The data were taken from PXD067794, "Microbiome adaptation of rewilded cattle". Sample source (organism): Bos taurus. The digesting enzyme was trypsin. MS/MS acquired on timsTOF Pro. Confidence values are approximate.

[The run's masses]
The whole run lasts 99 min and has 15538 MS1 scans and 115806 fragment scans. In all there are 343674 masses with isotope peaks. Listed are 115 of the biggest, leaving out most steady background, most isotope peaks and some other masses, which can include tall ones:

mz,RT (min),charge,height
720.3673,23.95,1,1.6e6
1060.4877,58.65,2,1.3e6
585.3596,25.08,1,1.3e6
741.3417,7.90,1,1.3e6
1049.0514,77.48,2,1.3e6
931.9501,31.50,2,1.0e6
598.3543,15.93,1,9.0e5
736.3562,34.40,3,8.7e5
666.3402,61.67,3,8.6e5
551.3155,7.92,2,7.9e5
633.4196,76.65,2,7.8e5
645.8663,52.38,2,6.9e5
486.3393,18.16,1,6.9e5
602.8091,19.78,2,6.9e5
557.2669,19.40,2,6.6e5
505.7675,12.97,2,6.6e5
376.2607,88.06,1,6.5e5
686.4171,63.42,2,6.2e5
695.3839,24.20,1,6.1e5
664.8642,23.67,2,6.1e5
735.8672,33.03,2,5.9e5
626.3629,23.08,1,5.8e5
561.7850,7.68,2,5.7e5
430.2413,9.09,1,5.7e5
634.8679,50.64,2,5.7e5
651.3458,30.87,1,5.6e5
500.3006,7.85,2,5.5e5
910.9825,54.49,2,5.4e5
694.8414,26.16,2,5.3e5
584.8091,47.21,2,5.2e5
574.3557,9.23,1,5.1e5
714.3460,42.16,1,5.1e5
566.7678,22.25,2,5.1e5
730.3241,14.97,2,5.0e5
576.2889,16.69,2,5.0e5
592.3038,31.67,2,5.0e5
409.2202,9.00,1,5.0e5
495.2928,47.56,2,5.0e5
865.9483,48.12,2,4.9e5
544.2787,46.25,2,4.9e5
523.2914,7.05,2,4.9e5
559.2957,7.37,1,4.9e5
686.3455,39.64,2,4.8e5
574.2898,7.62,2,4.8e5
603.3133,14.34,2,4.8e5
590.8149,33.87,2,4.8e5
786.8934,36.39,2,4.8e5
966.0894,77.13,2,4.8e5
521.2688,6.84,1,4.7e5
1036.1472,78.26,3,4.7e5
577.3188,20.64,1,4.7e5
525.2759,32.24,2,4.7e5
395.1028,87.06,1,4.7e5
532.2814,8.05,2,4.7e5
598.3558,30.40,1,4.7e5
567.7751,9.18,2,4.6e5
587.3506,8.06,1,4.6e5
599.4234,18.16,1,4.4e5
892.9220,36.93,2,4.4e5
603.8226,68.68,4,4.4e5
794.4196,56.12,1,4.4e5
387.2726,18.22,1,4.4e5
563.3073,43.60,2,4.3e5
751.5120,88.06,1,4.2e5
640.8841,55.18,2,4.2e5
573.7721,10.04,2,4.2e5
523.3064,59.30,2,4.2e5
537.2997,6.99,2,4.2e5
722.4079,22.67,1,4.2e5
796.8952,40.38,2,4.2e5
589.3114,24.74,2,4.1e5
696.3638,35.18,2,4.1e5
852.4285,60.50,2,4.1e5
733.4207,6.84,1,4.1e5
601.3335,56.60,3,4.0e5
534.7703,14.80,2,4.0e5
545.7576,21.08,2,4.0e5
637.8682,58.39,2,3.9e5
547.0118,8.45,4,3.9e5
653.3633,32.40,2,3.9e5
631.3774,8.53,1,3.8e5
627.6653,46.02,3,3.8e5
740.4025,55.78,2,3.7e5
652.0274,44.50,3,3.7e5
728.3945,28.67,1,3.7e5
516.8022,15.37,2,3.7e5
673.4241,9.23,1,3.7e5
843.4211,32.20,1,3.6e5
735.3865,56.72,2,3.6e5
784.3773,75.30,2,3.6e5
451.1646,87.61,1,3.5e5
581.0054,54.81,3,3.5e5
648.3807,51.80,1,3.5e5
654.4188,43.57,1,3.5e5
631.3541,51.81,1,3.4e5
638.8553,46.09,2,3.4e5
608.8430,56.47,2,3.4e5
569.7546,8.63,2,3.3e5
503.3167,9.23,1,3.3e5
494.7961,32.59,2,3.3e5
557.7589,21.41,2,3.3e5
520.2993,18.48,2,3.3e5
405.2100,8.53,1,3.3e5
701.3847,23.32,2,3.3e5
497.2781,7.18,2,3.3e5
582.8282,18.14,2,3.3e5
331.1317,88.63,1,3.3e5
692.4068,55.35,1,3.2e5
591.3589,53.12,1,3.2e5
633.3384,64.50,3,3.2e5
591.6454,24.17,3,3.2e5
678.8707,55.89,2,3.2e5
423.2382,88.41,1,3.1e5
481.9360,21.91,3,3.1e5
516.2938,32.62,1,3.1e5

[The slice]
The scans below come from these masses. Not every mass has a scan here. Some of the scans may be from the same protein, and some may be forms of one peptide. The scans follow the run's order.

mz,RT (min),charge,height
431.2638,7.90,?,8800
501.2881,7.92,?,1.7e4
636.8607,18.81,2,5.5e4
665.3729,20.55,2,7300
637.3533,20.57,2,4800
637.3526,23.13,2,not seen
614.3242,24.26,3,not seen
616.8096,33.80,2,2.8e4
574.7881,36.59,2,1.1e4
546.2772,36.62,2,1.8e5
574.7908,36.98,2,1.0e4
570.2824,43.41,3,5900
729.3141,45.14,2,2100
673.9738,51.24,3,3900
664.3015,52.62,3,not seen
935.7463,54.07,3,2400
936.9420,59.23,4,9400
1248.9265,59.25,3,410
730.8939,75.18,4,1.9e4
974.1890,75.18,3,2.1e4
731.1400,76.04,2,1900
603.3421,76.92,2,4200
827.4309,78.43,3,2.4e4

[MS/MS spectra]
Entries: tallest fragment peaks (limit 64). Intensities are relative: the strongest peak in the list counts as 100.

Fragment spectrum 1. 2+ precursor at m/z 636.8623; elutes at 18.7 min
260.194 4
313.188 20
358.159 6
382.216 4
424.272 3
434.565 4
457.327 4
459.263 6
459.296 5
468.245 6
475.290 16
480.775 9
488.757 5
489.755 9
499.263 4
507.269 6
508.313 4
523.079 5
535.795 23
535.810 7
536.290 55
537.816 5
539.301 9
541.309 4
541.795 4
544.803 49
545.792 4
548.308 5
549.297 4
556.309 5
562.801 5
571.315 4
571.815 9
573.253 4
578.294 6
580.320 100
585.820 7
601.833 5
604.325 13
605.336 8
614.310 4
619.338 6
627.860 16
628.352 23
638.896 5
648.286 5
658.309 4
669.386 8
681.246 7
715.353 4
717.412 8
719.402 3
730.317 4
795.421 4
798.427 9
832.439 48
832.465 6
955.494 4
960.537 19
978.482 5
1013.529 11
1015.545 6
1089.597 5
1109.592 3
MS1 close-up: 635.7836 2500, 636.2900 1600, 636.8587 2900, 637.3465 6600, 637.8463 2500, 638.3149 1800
Annotation: 580.32 [y10(2+)] | 536.29 [y9-NH3(2+)] | 544.80 [y9(2+)] | 832.44 [y7] | 535.80 [y9-H2O(2+)] | 628.35 [prec-NH3(2+)] | 313.19 [b3] | 960.54 [y8] | 475.29 [y4] | 627.86 [prec-H2O(2+)] | 604.33 [y5] | 1013.53 [b9] | 480.78 [y8(2+)] | 571.82 [y10-NH3(2+)] | 798.43 [b7] | 669.39 [b6] | 717.41 [y6] | 507.27 [b9(2+)] | 358.16 [int DIE] | 556.31 [b5] | 571.32 [y10-H2O(2+)] | 260.19 [y2] | 1109.59 [b10-NH3]
Ranking:
  IAQKDIEQSIK (confidence 99%)
From: Annexin A4 (ANXA4, P13214)

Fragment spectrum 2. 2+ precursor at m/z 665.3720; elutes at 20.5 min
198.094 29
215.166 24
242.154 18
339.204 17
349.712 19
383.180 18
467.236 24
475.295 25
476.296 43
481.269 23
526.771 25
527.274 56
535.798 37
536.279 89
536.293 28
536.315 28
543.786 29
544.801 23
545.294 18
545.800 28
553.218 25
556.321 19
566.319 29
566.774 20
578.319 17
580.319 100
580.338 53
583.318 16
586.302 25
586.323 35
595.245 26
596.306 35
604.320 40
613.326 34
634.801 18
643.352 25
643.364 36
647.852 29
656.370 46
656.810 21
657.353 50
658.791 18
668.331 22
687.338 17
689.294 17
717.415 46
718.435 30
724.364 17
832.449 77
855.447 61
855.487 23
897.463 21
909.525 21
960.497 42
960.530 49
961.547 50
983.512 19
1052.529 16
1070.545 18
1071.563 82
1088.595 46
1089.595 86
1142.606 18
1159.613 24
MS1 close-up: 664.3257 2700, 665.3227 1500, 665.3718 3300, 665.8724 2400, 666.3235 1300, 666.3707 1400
Compared with scan 1, this peptide measures about 57.02 Da heavier. Shared peaks include scan 1's y4, y5, y6, y7, y8, y9(2+) and y10(2+). Shifted by that mass: scan 1's b5 to 613.33, b7 to 855.45, b9 to 1070.55.
Annotation: 580.32 [y10(2+)] | 1071.56 [y9-NH3] | 832.45 [y7] | 855.45 [b7] | 527.27 [b9-NH3(2+)] | 960.53 [y8] | 656.37 [prec-H2O(2+)] | 1088.60 [y9] | 717.42 [y6] | 604.32 [y5] | 535.80 [y9-H2O(2+)] | 586.32 [y5-H2O] | 596.31 [b5-NH3] | 613.33 [b5] | 536.29 [y9-NH3(2+)] | 475.30 [y4] | 526.77 [b9-H2O(2+)] | 1159.61 [y10] | 544.80 [y9(2+)] | 481.27 [b4-NH3] | 983.51 [b8] | 242.15 [b2] | 1142.61 [y10-NH3] | 1070.55 [b9] | 583.32 [b10-H2O(2+)] | 1052.53 [b9-H2O]
Ranking:
  [+57.0215]-IAQKDIEQSIK (confidence 85%)
From: Annexin A4 (ANXA4, P13214)

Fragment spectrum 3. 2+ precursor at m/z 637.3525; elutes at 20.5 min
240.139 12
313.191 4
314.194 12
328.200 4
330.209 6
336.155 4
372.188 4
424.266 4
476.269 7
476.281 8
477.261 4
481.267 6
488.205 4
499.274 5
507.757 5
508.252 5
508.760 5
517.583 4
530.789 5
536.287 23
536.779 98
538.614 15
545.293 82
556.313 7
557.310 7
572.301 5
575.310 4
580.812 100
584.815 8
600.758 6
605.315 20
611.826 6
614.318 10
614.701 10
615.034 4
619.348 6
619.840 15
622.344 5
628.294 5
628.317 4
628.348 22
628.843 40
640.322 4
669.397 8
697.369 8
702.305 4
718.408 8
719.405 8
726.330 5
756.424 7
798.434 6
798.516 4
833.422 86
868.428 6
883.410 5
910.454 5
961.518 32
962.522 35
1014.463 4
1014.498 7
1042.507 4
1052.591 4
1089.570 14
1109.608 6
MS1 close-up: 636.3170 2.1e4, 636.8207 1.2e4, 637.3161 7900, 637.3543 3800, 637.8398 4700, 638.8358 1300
Relative to scan 1, this peptide measures about 0.98 Da heavier. The peaks in common include scan 1's b3, b5, b6 and b7. Moved by the same mass, divided by the ion's charge: that scan's b9 to 1014.50, b9(2+) to 507.76, y4 to 476.27, y5 to 605.32, y6 to 718.41.
Annotation: 580.81 [y10(2+)] | 536.78 [y9-NH3(2+)] | 833.42 [y7] | 545.29 [y9(2+)] | 628.84 [prec-NH3(2+)] | 962.52 [y8 M+1] | 961.52 [y8] | 536.29 [y9-H2O(2+)] | 628.35 [prec-H2O(2+)] | 605.32 [y5] | 1089.57 [y9] | 669.40 [b6] | 718.41 [y6] | 556.31 [b5] | 1014.50 [b9] | 476.27 [y4] | 481.27 [y8(2+)] | 798.43 [b7] | 572.30 [y10-NH3(2+)] | 910.45 [b8-NH3] | 507.76 [b9(2+)] | 313.19 [b3] | 372.19 [int QKD] | 328.20 [int AQK]
Ranking:
  IAQKDIEQ[+0.9840]SIK (confidence 98%)
From: Annexin A4 (ANXA4, P13214)

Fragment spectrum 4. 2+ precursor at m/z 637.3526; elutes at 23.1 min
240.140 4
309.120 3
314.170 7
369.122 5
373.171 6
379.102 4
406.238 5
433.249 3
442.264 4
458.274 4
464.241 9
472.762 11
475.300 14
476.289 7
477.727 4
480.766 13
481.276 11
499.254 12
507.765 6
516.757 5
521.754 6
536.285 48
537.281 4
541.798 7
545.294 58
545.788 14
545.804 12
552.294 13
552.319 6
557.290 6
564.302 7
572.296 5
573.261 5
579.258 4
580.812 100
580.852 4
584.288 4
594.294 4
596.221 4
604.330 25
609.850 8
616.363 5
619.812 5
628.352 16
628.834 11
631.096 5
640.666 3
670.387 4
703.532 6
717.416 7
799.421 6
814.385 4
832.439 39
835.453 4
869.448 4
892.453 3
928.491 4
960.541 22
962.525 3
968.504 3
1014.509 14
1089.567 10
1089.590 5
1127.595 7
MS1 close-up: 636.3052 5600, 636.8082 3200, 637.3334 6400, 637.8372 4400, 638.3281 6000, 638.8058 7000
The same precursor as scan 3, but 3 min later. A modification may sit on another residue here, which would move the fragments between the two sites. The peaks in common include scan 3's b9, b9(2+), y9, y9(2+) and y10(2+).
Annotation: 580.81 [y10(2+)] | 545.29 [y9(2+)] | 536.29 [y9-H2O(2+)] | 832.44 [y7] | 604.33 [y5] | 960.54 [y8] | 628.35 [prec-H2O(2+)] | 1014.51 [b9] | 480.77 [y8(2+)] | 499.25 [b9-NH3(2+)] | 628.83 [prec-NH3(2+)] | 464.24 [b8(2+)] | 564.30 [b10(2+)] | 314.17 [b3] | 1127.60 [b10] | 717.42 [y6] | 507.77 [b9(2+)] | 557.29 [b5] | 799.42 [b7] | 373.17 [int Q[+0.9840]KD] | 572.30 [y10-NH3(2+)] | 1089.59 [y9] | 442.26 [b4] | 670.39 [b6]
Ranking:
  IAQ[+0.9840]KDIEQSIK (confidence 99%)
From: Annexin A4 (ANXA4, P13214)

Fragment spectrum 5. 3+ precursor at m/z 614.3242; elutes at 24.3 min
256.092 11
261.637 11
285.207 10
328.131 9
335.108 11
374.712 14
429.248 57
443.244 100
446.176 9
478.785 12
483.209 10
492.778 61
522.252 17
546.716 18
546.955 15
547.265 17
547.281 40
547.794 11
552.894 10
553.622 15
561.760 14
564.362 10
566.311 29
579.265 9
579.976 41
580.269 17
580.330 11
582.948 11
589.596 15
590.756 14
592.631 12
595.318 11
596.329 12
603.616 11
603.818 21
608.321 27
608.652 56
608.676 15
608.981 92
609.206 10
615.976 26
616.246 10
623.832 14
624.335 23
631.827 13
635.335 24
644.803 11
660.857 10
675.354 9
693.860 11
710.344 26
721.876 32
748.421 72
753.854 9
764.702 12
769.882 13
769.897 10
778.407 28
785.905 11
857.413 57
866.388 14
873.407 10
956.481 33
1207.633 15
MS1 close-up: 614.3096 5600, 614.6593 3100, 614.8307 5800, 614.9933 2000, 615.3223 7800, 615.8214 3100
Annotation: 443.24 [b7(2+)] | 608.98 [prec-NH3(3+) M+1] | 748.42 [b6] | 492.78 [b8(2+)] | 857.41 [y6] | 608.65 [prec-NH3(3+)] | 547.28 [y8(2+)] | 956.48 [y7] | 566.31 [b9(2+)] | 608.32 [prec-H2O(3+)] | 710.34 [y5] | 635.34 [b5] | 603.82 [y9(2+)] | 522.25 [b4] | 623.83 [b10(2+)] | 374.71 [b6(2+)] | 769.88 [b12(2+)] | 785.91 [y12(2+)] | 595.32 [y4]
Ranking:
  NRNHLLHVFDEYKR (confidence 99%)
From: Annexin A4 (ANXA4, P13214)

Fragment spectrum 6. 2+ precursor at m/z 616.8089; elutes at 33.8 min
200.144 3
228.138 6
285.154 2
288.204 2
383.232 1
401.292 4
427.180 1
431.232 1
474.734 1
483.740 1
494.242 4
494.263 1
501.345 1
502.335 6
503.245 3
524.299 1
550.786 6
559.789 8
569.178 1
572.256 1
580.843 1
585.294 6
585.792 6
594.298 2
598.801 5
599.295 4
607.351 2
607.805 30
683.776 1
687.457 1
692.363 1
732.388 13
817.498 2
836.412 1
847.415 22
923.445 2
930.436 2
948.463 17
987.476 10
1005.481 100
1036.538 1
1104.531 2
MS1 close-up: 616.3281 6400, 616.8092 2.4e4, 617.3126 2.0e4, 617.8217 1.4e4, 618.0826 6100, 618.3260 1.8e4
Annotation: 1005.48 [y9] | 607.81 [prec-H2O(2+)] | 847.42 [y7] | 948.46 [y8] | 732.39 [y6] | 987.48 [y9-H2O] | 559.79 [y10(2+)] | 502.34 [y4] | 228.14 [b2] | 550.79 [y10-H2O(2+)] | 494.24 [y9-H2O(2+)] | 401.29 [y3] | 503.25 [y9(2+)] | 285.15 [b3] | 288.20 [y2] | 474.73 [y8(2+)]
Ranking:
  [+57.0215]-GLGTDDDTLIR (confidence 80%)
From: Annexin A4 (ANXA4, P13214), if the peptide is right

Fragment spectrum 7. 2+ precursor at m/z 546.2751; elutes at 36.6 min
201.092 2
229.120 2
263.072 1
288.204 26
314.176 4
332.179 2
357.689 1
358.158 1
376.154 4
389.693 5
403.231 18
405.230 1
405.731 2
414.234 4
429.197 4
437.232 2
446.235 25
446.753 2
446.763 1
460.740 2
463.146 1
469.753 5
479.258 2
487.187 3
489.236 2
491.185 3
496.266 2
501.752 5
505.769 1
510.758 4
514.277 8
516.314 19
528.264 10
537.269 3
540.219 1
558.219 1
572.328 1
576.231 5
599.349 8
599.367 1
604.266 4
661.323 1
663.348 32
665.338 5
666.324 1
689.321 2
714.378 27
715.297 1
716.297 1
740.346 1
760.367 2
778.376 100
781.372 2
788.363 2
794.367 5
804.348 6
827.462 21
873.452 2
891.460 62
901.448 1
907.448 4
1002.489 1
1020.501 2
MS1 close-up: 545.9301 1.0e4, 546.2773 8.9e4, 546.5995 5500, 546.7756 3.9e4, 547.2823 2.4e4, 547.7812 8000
Annotation: 778.38 [y6] | 891.46 [y7] | 663.35 [y5] | 714.38 [y6-CH4SO] | 288.20 [y2] | 446.24 [y7(2+)] | 827.46 [y7-CH4SO] | 516.31 [y4] | 403.23 [y3] | 514.28 [prec-CH4SO(2+)] | 599.35 [y5-CH4SO] | 804.35 [b7] | 501.75 [y8-H2O(2+)] | 389.69 [y6(2+)] | 576.23 [b5] | 429.20 [b4] | 510.76 [y8(2+)] | 376.15 [int IDM[+15.9949]] | 414.23 [y7-CH4SO(2+)] | 314.18 [b3] | 491.19 [int DM[+15.9949]LD] | 537.27 [prec-H2O(2+)] | 1020.50 [y8] | 437.23 [y7-H2O(2+)] | 332.18 [y5(2+)] | 489.24 [int IDM[+15.9949]L] | 760.37 [y6-H2O] | 689.32 [b6] | 873.45 [y7-H2O] | 229.12 [int ID] | 263.07 [int DM[+15.9949]] | 558.22 [b5-H2O] | 661.32 [a6] | 1002.49 [y8-H2O] | 740.35 [b7-CH4SO]
Ranking:
  AEIDM[+15.9949]LDIR (confidence 99%)
From: Annexin A4 (ANXA4, P13214)

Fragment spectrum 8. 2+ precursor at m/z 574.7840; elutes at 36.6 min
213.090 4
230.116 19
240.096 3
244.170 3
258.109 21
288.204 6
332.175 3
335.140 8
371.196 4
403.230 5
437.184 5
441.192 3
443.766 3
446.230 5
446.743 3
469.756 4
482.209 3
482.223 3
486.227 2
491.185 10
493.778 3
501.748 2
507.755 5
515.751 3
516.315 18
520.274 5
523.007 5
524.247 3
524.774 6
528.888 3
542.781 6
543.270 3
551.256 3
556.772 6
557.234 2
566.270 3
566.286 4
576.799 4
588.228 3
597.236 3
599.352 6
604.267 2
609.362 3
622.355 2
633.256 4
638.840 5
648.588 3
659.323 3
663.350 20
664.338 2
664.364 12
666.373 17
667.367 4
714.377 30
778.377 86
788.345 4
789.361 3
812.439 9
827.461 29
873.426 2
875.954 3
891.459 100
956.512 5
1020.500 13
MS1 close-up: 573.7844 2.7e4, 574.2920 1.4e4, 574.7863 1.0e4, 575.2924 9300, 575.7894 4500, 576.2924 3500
Relative to scan 7, this peptide measures about 57.02 Da heavier. Recurring here: scan 7's y3, y4, y5, y5(2+), y6, y7, y7(2+) and y8. Shifted by that mass: scan 7's b3 to 371.20, b4 to 486.23, b5 to 633.26.
Annotation: 891.46 [y7] | 778.38 [y6] | 714.38 [y6-CH4SO] | 827.46 [y7-CH4SO] | 258.11 [b2] | 663.35 [y5] | 230.12 [a2] | 516.32 [y4] | 1020.50 [y8] | 491.19 [int DM[+15.9949]LD] | 599.35 [y5-CH4SO] | 542.78 [prec-CH4SO(2+)] | 288.20 [y2] | 403.23 [y3] | 446.23 [y7(2+)] | 371.20 [b3] | 633.26 [b5] | 240.10 [b2-H2O] | 566.27 [prec-NH3(2+)] | 332.18 [y5(2+)] | 486.23 [b4] | 501.75 [y8-H2O(2+)]
Ranking:
  [+57.0215]-AEIDM[+15.9949]LDIR (confidence 80%)
From: Annexin A4 (ANXA4, P13214), if the peptide is right

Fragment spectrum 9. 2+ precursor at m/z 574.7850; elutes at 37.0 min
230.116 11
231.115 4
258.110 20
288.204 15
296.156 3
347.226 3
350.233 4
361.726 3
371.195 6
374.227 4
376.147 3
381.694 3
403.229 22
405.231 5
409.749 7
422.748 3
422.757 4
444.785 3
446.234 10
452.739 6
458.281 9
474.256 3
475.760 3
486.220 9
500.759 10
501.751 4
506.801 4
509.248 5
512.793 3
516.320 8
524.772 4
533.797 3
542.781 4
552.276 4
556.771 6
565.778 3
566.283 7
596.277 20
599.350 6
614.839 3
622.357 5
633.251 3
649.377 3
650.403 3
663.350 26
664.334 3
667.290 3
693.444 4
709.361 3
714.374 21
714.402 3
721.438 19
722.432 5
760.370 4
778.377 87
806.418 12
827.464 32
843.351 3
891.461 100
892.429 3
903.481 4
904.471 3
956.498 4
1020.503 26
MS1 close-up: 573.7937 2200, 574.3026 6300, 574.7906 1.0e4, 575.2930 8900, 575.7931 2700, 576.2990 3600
Relative to scan 7, the neutral mass is about 57.02 Da heavier. Recurring here: scan 7's y2, y3, y4, y5, y6, y7, y7(2+) and y8. Shifted by that mass: scan 7's b3 to 371.20, b4 to 486.22, b5 to 633.25.
Annotation: 891.46 [y7] | 778.38 [y6] | 827.46 [y7-CH4SO] | 663.35 [y5] | 1020.50 [y8] | 403.23 [y3] | 714.37 [y6-CH4SO] | 258.11 [b2] | 288.20 [y2] | 230.12 [a2] | 446.23 [y7(2+)] | 486.22 [b4] | 516.32 [y4] | 599.35 [y5-CH4SO] | 371.20 [b3] | 501.75 [y8-H2O(2+)] | 760.37 [y6-H2O] | 565.78 [prec-H2O(2+)] | 843.35 [b7-H2O] | 633.25 [b5]
Ranking:
  [+57.0215]-AEIDM[+15.9949]LDIR (confidence 85%)
From: Annexin A4 (ANXA4, P13214)

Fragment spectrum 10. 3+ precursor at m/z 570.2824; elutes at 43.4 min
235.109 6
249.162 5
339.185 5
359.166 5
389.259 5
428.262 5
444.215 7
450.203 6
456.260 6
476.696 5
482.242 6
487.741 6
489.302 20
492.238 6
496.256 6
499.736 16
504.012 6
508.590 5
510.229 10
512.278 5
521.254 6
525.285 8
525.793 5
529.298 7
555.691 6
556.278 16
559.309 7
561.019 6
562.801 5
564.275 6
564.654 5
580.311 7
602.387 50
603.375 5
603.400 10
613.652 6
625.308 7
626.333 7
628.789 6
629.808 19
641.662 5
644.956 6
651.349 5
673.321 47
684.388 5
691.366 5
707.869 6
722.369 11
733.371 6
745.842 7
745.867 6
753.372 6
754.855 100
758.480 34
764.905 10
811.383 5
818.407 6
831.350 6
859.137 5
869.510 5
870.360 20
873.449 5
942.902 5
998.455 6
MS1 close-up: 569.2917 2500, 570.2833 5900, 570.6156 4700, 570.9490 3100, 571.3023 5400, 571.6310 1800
Annotation: 754.86 [y13(2+)] | 673.32 [y12(2+)] | 870.36 [y8] | 629.81 [y11(2+)] | 499.74 [y9(2+)] | 556.28 [y10(2+)] | 510.23 [y4] | 745.84 [y13-H2O(2+)] | 998.46 [y9] | 564.28 [prec-H2O(3+)] | 811.38 [y14(2+)]
Ranking:
  SLYSFIKGDTSGDYR (confidence 90%)
From: Annexin A4 (ANXA4, P13214)

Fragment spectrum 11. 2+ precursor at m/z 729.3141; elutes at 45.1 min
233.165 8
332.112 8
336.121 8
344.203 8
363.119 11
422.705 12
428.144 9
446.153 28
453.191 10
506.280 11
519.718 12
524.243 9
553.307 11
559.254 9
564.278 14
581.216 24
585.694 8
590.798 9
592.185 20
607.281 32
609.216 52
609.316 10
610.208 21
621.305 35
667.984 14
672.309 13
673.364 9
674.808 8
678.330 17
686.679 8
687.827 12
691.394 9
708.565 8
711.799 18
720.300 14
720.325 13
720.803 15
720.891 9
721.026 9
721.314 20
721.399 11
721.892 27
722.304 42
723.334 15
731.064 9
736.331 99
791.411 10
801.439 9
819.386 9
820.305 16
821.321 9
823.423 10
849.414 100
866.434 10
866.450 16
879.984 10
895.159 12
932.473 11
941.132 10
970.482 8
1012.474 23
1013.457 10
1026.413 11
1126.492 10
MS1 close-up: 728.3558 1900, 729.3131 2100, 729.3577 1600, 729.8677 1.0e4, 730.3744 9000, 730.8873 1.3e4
Annotation: 849.41 [y7] | 736.33 [y6] | 609.22 [b5] | 722.30 [b6] | 621.31 [y5] | 607.28 [y10(2+)] | 446.15 [b4] | 1012.47 [y8] | 592.19 [b5-NH3] | 820.31 [b7-NH3] | 720.80 [prec-NH3(2+)] | 506.28 [y4] | 428.14 [b4-H2O] | 332.11 [b3]
Ranking:
  DESNYLDDALM[+15.9949]R (confidence 99%)
From: Annexin A4 (ANXA4, P13214)

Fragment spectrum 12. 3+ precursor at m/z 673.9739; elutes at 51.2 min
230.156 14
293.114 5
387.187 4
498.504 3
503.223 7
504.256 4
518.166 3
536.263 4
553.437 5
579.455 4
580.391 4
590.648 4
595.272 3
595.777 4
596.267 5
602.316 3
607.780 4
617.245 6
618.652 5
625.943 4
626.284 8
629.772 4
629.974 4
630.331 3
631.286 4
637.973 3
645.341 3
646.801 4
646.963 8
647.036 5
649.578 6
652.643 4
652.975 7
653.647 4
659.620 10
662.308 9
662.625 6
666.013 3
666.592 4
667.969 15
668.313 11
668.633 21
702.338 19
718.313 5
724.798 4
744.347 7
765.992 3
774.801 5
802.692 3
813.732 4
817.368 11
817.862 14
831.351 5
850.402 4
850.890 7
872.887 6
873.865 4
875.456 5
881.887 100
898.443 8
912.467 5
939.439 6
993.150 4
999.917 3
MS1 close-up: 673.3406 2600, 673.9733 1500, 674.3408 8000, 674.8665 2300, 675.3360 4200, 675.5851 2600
Annotation: 881.89 [y14(2+)] | 702.34 [y11(2+)] | 667.97 [prec-H2O(3+)] | 817.86 [y13(2+) M+1] | 817.37 [y13(2+)] | 652.98 [prec-CH4SO(3+) M+1] | 744.35 [y5] | 872.89 [y14-H2O(2+)] | 617.25 [b5] | 387.19 [b3] | 652.64 [prec-CH4SO(3+)] | 629.77 [b11-H2O(2+)] | 595.78 [b10(2+) M+1] | 595.27 [b10(2+)]
Ranking:
  [+57.0215]-SLEDDIRSDTSFM[+15.9949]FQR (confidence 40%)
From: Annexin A4 (ANXA4, P13214), if the peptide is right

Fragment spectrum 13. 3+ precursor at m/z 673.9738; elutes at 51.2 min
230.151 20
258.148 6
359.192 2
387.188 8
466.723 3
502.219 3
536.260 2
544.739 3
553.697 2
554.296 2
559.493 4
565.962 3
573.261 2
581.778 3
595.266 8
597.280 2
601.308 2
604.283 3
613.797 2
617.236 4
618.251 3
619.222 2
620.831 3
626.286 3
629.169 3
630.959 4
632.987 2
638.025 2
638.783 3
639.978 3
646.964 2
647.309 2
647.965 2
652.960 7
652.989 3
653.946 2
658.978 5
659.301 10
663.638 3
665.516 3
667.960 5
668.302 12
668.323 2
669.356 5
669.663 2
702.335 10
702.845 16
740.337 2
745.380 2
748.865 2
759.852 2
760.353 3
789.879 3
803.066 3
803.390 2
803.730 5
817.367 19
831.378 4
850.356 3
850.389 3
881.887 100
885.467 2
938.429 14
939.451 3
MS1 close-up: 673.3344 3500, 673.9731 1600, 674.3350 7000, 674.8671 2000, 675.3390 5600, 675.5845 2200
Annotation: 881.89 [y14(2+)] | 230.15 [a2] | 817.37 [y13(2+)] | 938.43 [y15(2+)] | 668.30 [prec-NH3(3+)] | 702.34 [y11(2+)] | 387.19 [b3] | 595.27 [b10(2+)] | 258.15 [b2] | 667.96 [prec-H2O(3+)] | 831.38 [y6] | 617.24 [b5] | 638.78 [b11(2+)] | 850.36 [b14-H2O(2+)] | 760.35 [y12(2+) M+1] | 502.22 [b4] | 544.74 [b9(2+)] | 466.72 [y7(2+)] | 597.28 [y4] | 759.85 [y12(2+)] | 359.19 [a3]
Ranking:
  [+57.0215]-SLEDDIRSDTSFM[+15.9949]FQR (confidence 80%)
From: Annexin A4 (ANXA4, P13214), if the peptide is right

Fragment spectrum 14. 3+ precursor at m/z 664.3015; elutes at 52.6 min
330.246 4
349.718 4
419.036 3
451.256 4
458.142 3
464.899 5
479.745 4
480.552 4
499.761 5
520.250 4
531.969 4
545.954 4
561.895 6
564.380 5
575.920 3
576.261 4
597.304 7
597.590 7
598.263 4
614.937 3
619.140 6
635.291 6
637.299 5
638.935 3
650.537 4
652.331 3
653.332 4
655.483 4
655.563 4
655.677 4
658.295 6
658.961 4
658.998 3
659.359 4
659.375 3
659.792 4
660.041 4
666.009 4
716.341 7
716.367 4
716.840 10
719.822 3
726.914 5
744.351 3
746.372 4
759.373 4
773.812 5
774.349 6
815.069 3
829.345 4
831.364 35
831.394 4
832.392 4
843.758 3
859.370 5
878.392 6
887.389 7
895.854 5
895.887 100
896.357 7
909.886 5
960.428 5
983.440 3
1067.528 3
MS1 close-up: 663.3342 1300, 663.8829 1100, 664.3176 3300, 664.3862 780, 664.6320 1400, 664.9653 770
Annotation: 895.89 [y14(2+)] | 831.36 [y13(2+)] | 716.84 [y11(2+) M+1] | 716.34 [y11(2+)] | 597.59 [y14(3+)] | 887.39 [y14-NH3(2+)] | 658.30 [prec-H2O(3+)] | 635.29 [y15(3+)] | 960.43 [y7] | 859.37 [y6] | 659.79 [y10(2+)] | 744.35 [y5]
Ranking:
  SLEDDIRSDTS[+27.9949]FM[+15.9949]FQR (confidence 25%)
  SLEDDIRSDT[+27.9949]SFM[+15.9949]FQR (confidence 10%)
From: Annexin A4 (ANXA4, P13214), if the peptide is right

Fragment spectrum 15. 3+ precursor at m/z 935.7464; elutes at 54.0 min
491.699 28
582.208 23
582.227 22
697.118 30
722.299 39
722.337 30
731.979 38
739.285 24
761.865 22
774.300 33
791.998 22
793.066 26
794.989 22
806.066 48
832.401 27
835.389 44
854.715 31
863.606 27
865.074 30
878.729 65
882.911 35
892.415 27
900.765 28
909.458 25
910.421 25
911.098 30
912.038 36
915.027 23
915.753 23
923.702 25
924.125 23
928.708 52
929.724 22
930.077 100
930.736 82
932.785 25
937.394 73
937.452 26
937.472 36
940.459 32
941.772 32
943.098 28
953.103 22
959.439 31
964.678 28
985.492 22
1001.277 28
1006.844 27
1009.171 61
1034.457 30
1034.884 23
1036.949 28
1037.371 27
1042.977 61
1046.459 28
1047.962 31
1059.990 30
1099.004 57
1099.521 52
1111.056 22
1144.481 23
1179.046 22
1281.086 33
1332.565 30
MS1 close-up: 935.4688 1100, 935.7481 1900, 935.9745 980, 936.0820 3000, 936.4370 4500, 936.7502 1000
Annotation: 930.08 [prec-NH3(3+)] | 1099.00 [y19(2+)] | 835.39 [y14(2+)] | 722.30 [b6] | 882.91 [y15-H2O(2+)] | 1281.09 [y22(2+)] | 1046.46 [b18-H2O(2+)] | 761.87 [y13(2+)] | 929.72 [prec-H2O(3+)]
Ranking:
  DESNYLDDALM[+15.9949]RQDAQDLYEAGEK (confidence 60%)
From: Annexin A4 (ANXA4, P13214), if the peptide is right

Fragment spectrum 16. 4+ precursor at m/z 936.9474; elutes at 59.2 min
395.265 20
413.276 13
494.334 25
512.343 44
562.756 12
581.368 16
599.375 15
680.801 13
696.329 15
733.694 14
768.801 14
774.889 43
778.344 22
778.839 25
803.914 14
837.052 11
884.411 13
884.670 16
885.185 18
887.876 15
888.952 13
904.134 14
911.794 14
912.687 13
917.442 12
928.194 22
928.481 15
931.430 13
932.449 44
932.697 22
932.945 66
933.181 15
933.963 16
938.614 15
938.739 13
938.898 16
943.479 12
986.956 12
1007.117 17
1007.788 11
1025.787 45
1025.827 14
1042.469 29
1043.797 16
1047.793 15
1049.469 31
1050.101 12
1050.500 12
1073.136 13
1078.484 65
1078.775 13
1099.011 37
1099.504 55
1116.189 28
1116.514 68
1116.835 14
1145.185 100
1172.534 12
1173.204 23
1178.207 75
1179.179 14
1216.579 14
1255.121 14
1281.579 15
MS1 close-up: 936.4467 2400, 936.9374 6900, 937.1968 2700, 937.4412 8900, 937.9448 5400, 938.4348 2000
Annotation: 1145.19 [y31(3+)] | 1178.21 [y32(3+)] | 1116.51 [y30(3+) M+1] | 932.95 [prec-NH3(4+) M+1] | 1078.48 [y29(3+)] | 1099.50 [y19(2+) M+1] | 1025.79 [y27(3+)] | 512.34 [b5] | 932.45 [prec-H2O(4+)] | 774.89 [b15(2+)] | 1099.01 [y19(2+)] | 1049.47 [y28(3+)] | 1042.47 [y18(2+)] | 1116.19 [y30(3+)] | 494.33 [b5-H2O] | 932.70 [prec-NH3(4+)] | 581.37 [b6-H2O] | 599.38 [b6] | 696.33 [y6] | 413.28 [int LVSL] | 888.95 [b17(2+)]
Ranking:
  VLVSLSAGGRDESNYLDDALM[+15.9949]RQDAQDLYEAGEK (confidence 90%)
From: Annexin A4 (ANXA4, P13214)

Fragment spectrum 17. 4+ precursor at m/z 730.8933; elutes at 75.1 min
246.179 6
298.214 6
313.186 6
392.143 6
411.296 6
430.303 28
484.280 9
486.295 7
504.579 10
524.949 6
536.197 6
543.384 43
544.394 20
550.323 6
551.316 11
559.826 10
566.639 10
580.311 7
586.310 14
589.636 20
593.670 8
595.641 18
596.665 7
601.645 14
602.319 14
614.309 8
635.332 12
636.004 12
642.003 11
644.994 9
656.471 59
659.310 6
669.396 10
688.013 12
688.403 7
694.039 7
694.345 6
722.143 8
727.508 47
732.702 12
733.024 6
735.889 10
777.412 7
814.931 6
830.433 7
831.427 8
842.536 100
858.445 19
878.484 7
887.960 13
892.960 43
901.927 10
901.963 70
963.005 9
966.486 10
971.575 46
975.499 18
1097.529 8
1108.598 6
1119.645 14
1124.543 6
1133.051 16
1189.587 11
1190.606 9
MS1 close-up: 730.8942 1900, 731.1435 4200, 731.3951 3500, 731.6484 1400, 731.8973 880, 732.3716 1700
Annotation: 842.54 [y8] | 901.96 [b17(2+)] | 656.47 [y6] | 727.51 [y7] | 971.58 [y9] | 543.38 [y5] | 892.96 [b17-H2O(2+)] | 430.30 [y4] | 858.45 [b16(2+)] | 975.50 [b18(2+)] | 1133.05 [b21(2+)] | 601.65 [b17(3+)] | 551.32 [y10-NH3(2+)] | 1189.59 [b22(2+)] | 669.40 [b6] | 966.49 [b18-H2O(2+)] | 735.89 [b13(2+)] | 559.83 [y10(2+)] | 1097.53 [b20(2+)] | 777.41 [b14-H2O(2+)] | 486.30 [y9(2+)] | 1124.54 [b21-NH3(2+)] | 246.18 [y2] | 1108.60 [b10-H2O] | 298.21 [int ALL] | 313.19 [b3] | 392.14 [int FED] | 411.30 [int LLAI]
Ranking:
  IAQKDIEQSIKSETSGSFEDALLAIVK (confidence 90%)
From: Annexin A4 (ANXA4, P13214)

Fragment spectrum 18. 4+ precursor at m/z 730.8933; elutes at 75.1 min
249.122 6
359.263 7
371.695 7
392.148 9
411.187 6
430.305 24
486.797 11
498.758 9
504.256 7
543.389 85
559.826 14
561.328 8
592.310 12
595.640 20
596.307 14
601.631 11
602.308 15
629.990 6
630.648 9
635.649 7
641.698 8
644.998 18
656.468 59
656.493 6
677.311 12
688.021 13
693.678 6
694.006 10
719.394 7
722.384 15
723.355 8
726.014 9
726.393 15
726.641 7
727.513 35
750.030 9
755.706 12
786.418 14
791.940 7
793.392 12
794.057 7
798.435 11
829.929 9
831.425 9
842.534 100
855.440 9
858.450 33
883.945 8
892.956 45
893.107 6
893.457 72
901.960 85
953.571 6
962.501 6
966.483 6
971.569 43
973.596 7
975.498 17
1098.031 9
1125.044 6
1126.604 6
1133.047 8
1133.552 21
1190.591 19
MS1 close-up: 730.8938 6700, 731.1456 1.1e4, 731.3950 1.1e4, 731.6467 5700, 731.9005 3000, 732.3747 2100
Same precursor as scan 17 and at about the same time. Recurring here: scan 17's b21(2+), y4, y5, y6, y7, y8, y9 and y10(2+).
Annotation: 842.53 [y8] | 543.39 [y5] | 901.96 [b17(2+)] | 893.46 [b17-NH3(2+)] | 656.47 [y6] | 892.96 [b17-H2O(2+)] | 971.57 [y9] | 727.51 [y7] | 858.45 [b16(2+)] | 430.31 [y4] | 975.50 [b18(2+)] | 726.39 [prec-H2O(4+)] | 559.83 [y10(2+)] | 786.42 [b14(2+)] | 793.39 [b22(3+)] | 755.71 [b21(3+)] | 798.44 [b7] | 601.63 [b17(3+)] | 829.93 [b15(2+)] | 498.76 [b9-NH3(2+)] | 392.15 [int FED] | 1133.05 [b21(2+)] | 359.26 [y3] | 726.64 [prec-NH3(4+)] | 953.57 [y9-H2O] | 1126.60 [b10] | 966.48 [b18-H2O(2+)] | 693.68 [b19(3+)]
Ranking:
  IAQKDIEQSIKSETSGSFEDALLAIVK (confidence 99%)
From: Annexin A4 (ANXA4, P13214)

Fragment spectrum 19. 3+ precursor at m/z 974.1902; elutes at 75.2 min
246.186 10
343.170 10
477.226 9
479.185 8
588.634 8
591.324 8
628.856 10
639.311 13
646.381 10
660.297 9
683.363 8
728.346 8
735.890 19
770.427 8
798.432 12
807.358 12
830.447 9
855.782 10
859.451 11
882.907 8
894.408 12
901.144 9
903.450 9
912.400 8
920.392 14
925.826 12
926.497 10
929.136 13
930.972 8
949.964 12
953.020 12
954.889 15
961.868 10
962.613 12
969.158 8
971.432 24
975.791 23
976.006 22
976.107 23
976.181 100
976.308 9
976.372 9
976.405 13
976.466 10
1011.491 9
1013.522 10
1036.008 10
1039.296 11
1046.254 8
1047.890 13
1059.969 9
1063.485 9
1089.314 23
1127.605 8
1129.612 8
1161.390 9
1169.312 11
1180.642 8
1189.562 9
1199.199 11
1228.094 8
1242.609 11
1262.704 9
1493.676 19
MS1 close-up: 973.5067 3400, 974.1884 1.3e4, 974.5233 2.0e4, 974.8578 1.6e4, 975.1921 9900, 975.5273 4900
Annotation: 735.89 [b13(2+)] | 798.43 [b7] | 926.50 [b8] | 1013.52 [b9] | 246.19 [y2] | 1262.70 [y12]
Ranking:
  IAQKDIEQSIKSETSGSFEDALLAIVK (confidence 60%)
From: Annexin A4 (ANXA4, P13214), if the peptide is right

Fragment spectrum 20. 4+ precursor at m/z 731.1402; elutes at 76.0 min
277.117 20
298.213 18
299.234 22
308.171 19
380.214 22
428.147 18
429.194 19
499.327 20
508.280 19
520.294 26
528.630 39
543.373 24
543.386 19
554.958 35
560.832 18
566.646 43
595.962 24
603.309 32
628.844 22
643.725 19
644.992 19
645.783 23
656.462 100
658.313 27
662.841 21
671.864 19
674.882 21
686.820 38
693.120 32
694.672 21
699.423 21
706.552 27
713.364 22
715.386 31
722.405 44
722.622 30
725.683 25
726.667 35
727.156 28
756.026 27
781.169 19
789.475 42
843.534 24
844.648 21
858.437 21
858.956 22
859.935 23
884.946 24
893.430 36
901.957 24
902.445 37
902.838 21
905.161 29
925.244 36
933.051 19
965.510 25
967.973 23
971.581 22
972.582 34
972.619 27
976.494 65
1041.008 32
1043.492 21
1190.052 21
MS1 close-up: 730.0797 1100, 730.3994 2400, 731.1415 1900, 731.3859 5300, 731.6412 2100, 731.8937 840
Annotation: nothing assigned
Ranking: no reliable match

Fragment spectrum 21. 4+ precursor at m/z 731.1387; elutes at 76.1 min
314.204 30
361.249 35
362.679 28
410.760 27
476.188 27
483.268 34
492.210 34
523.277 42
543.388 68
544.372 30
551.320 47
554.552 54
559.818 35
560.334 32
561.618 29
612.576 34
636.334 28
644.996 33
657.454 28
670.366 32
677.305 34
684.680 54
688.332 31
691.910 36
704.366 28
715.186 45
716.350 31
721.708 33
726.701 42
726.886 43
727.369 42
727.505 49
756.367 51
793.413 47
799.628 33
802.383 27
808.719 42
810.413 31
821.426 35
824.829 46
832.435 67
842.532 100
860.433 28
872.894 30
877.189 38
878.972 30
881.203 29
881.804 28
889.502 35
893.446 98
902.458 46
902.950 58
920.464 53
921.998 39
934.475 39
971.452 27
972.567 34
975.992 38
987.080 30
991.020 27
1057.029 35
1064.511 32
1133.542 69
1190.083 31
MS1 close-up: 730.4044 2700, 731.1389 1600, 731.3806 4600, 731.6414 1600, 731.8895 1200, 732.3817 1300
Relative to scan 17, the neutral mass is about 0.98 Da heavier. The peaks in common include that scan's y5, y7, y8 and y10(2+). Moved by the same mass, divided by the ion's charge: that scan's b6 to 670.37, b17(2+) to 902.46, b18(2+) to 975.99, b21(2+) to 1133.54, b22(2+) to 1190.08.
Annotation: 842.53 [y8] | 893.45 [b17-H2O(2+)] | 1133.54 [b21(2+)] | 543.39 [y5] | 727.51 [y7] | 551.32 [y10-NH3(2+)] | 902.46 [b17(2+)] | 726.89 [prec-NH3(4+)] | 727.37 [b13-H2O(2+)] | 975.99 [b18(2+)] | 559.82 [y10(2+)] | 821.43 [b15-H2O(2+)] | 670.37 [b6] | 1190.08 [b22(2+)]
Ranking:
  IAQ[+0.9840]KDIEQSIKSETSGSFEDALLAIVK (confidence 55%)
  IAQKDIEQ[+0.9840]SIKSETSGSFEDALLAIVK (confidence 15%)
From: Annexin A4 (ANXA4, P13214), if the peptide is right

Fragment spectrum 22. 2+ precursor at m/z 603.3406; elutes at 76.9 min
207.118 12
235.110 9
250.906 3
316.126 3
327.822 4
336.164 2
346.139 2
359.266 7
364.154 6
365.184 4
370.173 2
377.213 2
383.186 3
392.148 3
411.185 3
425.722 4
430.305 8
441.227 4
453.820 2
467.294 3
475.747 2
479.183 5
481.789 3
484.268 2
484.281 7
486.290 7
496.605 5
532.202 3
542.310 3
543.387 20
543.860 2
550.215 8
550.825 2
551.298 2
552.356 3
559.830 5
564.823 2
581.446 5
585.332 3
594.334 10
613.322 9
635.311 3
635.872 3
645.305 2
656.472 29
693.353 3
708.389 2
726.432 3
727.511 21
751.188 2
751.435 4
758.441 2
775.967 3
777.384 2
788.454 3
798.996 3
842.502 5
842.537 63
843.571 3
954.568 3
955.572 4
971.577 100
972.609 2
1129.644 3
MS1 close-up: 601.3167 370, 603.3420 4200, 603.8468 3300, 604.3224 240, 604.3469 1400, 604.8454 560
Relative to scan 17, this peptide measures about 1714.88 Da lighter. Shared peaks include that scan's y4, y5, y6, y7, y8, y9, y9(2+) and y10(2+).
Annotation: 971.58 [y9] | 842.54 [y8] | 656.47 [y6] | 727.51 [y7] | 543.39 [y5] | 594.33 [prec-H2O(2+)] | 235.11 [b2] | 430.31 [y4] | 550.22 [b5] | 359.27 [y3] | 486.29 [y9(2+)] | 364.15 [b3] | 479.18 [b4] | 559.83 [y10(2+)] | 954.57 [y9-NH3] | 532.20 [b5-H2O] | 392.15 [int FED] | 346.14 [b3-H2O] | 550.83 [y10-H2O(2+)]
Ranking:
  SFEDALLAIVK (confidence 99%)
From: Annexin A4 (ANXA4, P13214)

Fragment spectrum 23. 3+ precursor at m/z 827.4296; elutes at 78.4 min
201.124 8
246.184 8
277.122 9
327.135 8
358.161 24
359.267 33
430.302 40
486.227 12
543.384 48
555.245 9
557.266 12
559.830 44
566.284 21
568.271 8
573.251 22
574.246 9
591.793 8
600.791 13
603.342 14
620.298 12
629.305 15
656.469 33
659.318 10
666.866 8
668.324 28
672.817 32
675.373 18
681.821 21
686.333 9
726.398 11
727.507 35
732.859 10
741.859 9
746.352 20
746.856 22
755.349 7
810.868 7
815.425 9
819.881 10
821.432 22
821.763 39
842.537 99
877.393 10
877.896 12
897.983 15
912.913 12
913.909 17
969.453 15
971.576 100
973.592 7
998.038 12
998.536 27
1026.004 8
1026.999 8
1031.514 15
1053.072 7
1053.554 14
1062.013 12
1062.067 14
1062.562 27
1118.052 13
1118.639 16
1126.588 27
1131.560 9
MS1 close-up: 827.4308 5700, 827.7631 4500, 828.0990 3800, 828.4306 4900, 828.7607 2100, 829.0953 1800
Against scan 17, the neutral mass is about 440.28 Da lighter. Shared peaks include that scan's y2, y4, y5, y6, y7, y8, y9 and y10(2+). Shifted by that mass, divided by the ion's charge: that scan's b17(2+) to 681.82 (b13(2+) here), b18(2+) to 755.35 (b14(2+) here), b20(2+) to 877.39 (b16(2+) here), b21(2+) to 912.91 (b17(2+) here), b22(2+) to 969.45 (b18(2+) here).
Annotation: 971.58 [y9] | 842.54 [y8] | 543.38 [y5] | 559.83 [y10(2+)] | 430.30 [y4] | 821.76 [prec-NH3(3+)] | 727.51 [y7] | 656.47 [y6] | 359.27 [y3] | 672.82 [b13-H2O(2+)] | 668.32 [b6-H2O] | 1062.56 [y20(2+) M+1] | 998.54 [y19(2+) M+1] | 1126.59 [y21(2+)] | 358.16 [b3] | 746.86 [b14-NH3(2+)] | 821.43 [prec-H2O(3+)] | 573.25 [b5] | 566.28 [b10(2+)] | 681.82 [b13(2+)] | 746.35 [b14-H2O(2+)] | 675.37 [y13(2+)] | 1118.64 [y10] | 629.31 [b12-H2O(2+)] | 897.98 [y17(2+)] | 969.45 [b18(2+)] | 603.34 [y11(2+)] | 1053.55 [y20-NH3(2+)] | 1062.07 [y20(2+)] | 600.79 [b11-H2O(2+)] | 1118.05 [b21(2+)] | 486.23 [b4] | 877.90 [b16(2+) M+1] | 998.04 [y19(2+)] | 557.27 [b10-H2O(2+)] | 912.91 [b17(2+)] | 877.39 [b16(2+)] | 819.88 [b15(2+)] | 1131.56 [b10] | 555.25 [b5-H2O] | 686.33 [b6] | 201.12 [a2] | 1026.00 [b19(2+)] | 666.87 [y13-NH3(2+)] | 246.18 [y2] | 1053.07 [y20-H2O(2+)] | 755.35 [b14(2+)] | 810.87 [b15-H2O(2+)]
Ranking:
  DIEQSIKSETSGSFEDALLAIVK (confidence 99%)
From: Annexin A4 (ANXA4, P13214)

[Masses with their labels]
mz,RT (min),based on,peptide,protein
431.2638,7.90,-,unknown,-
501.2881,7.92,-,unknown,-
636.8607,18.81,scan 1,IAQKDIEQSIK,ANXA4
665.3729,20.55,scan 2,[+57.0215]-IAQKDIEQSIK,ANXA4
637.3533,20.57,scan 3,IAQKDIEQ[+0.9840]SIK,ANXA4
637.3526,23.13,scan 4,IAQ[+0.9840]KDIEQSIK,ANXA4
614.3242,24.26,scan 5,NRNHLLHVFDEYKR,ANXA4
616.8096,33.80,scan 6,[+57.0215]-GLGTDDDTLIR (uncertain),"ANXA4, if the peptide is right"
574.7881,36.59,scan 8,[+57.0215]-AEIDM[+15.9949]LDIR (uncertain),"ANXA4, if the peptide is right"
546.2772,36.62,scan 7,AEIDM[+15.9949]LDIR,ANXA4
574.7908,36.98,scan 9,[+57.0215]-AEIDM[+15.9949]LDIR,ANXA4
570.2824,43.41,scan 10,SLYSFIKGDTSGDYR,ANXA4
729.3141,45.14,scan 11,DESNYLDDALM[+15.9949]R,ANXA4
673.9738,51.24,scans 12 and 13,[+57.0215]-SLEDDIRSDTSFM[+15.9949]FQR (uncertain),"ANXA4, if the peptide is right"
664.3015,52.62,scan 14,SLEDDIRSDTS[+27.9949]FM[+15.9949]FQR (only a guess),"ANXA4, if the peptide is right"
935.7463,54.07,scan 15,DESNYLDDALM[+15.9949]RQDAQDLYEAGEK (uncertain),"ANXA4, if the peptide is right"
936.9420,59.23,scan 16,VLVSLSAGGRDESNYLDDALM[+15.9949]RQDAQDLYEAGEK,ANXA4
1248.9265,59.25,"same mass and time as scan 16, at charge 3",VLVSLSAGGRDESNYLDDALM[+15.9949]RQDAQDLYEAGEK,ANXA4
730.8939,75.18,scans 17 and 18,IAQKDIEQSIKSETSGSFEDALLAIVK,ANXA4
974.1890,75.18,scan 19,IAQKDIEQSIKSETSGSFEDALLAIVK (uncertain),"ANXA4, if the peptide is right"
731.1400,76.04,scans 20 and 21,IAQ[+0.9840]KDIEQSIKSETSGSFEDALLAIVK (uncertain),"ANXA4, if the peptide is right"
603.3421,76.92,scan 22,SFEDALLAIVK,ANXA4
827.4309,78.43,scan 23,DIEQSIKSETSGSFEDALLAIVK,ANXA4

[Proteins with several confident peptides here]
- Scans 1, 2, 3, 4, 5, 7, 9, 10, 11, 16, 17, 18, 22 and 23: 9 peptides of Annexin A4 (ANXA4, P13214). These scans cover residues 151-184, 201-241, 276-284 and 294-308 of its 319 residues. Scans 6, 8, 12, 13, 14, 15, 19 and 21 may belong here too.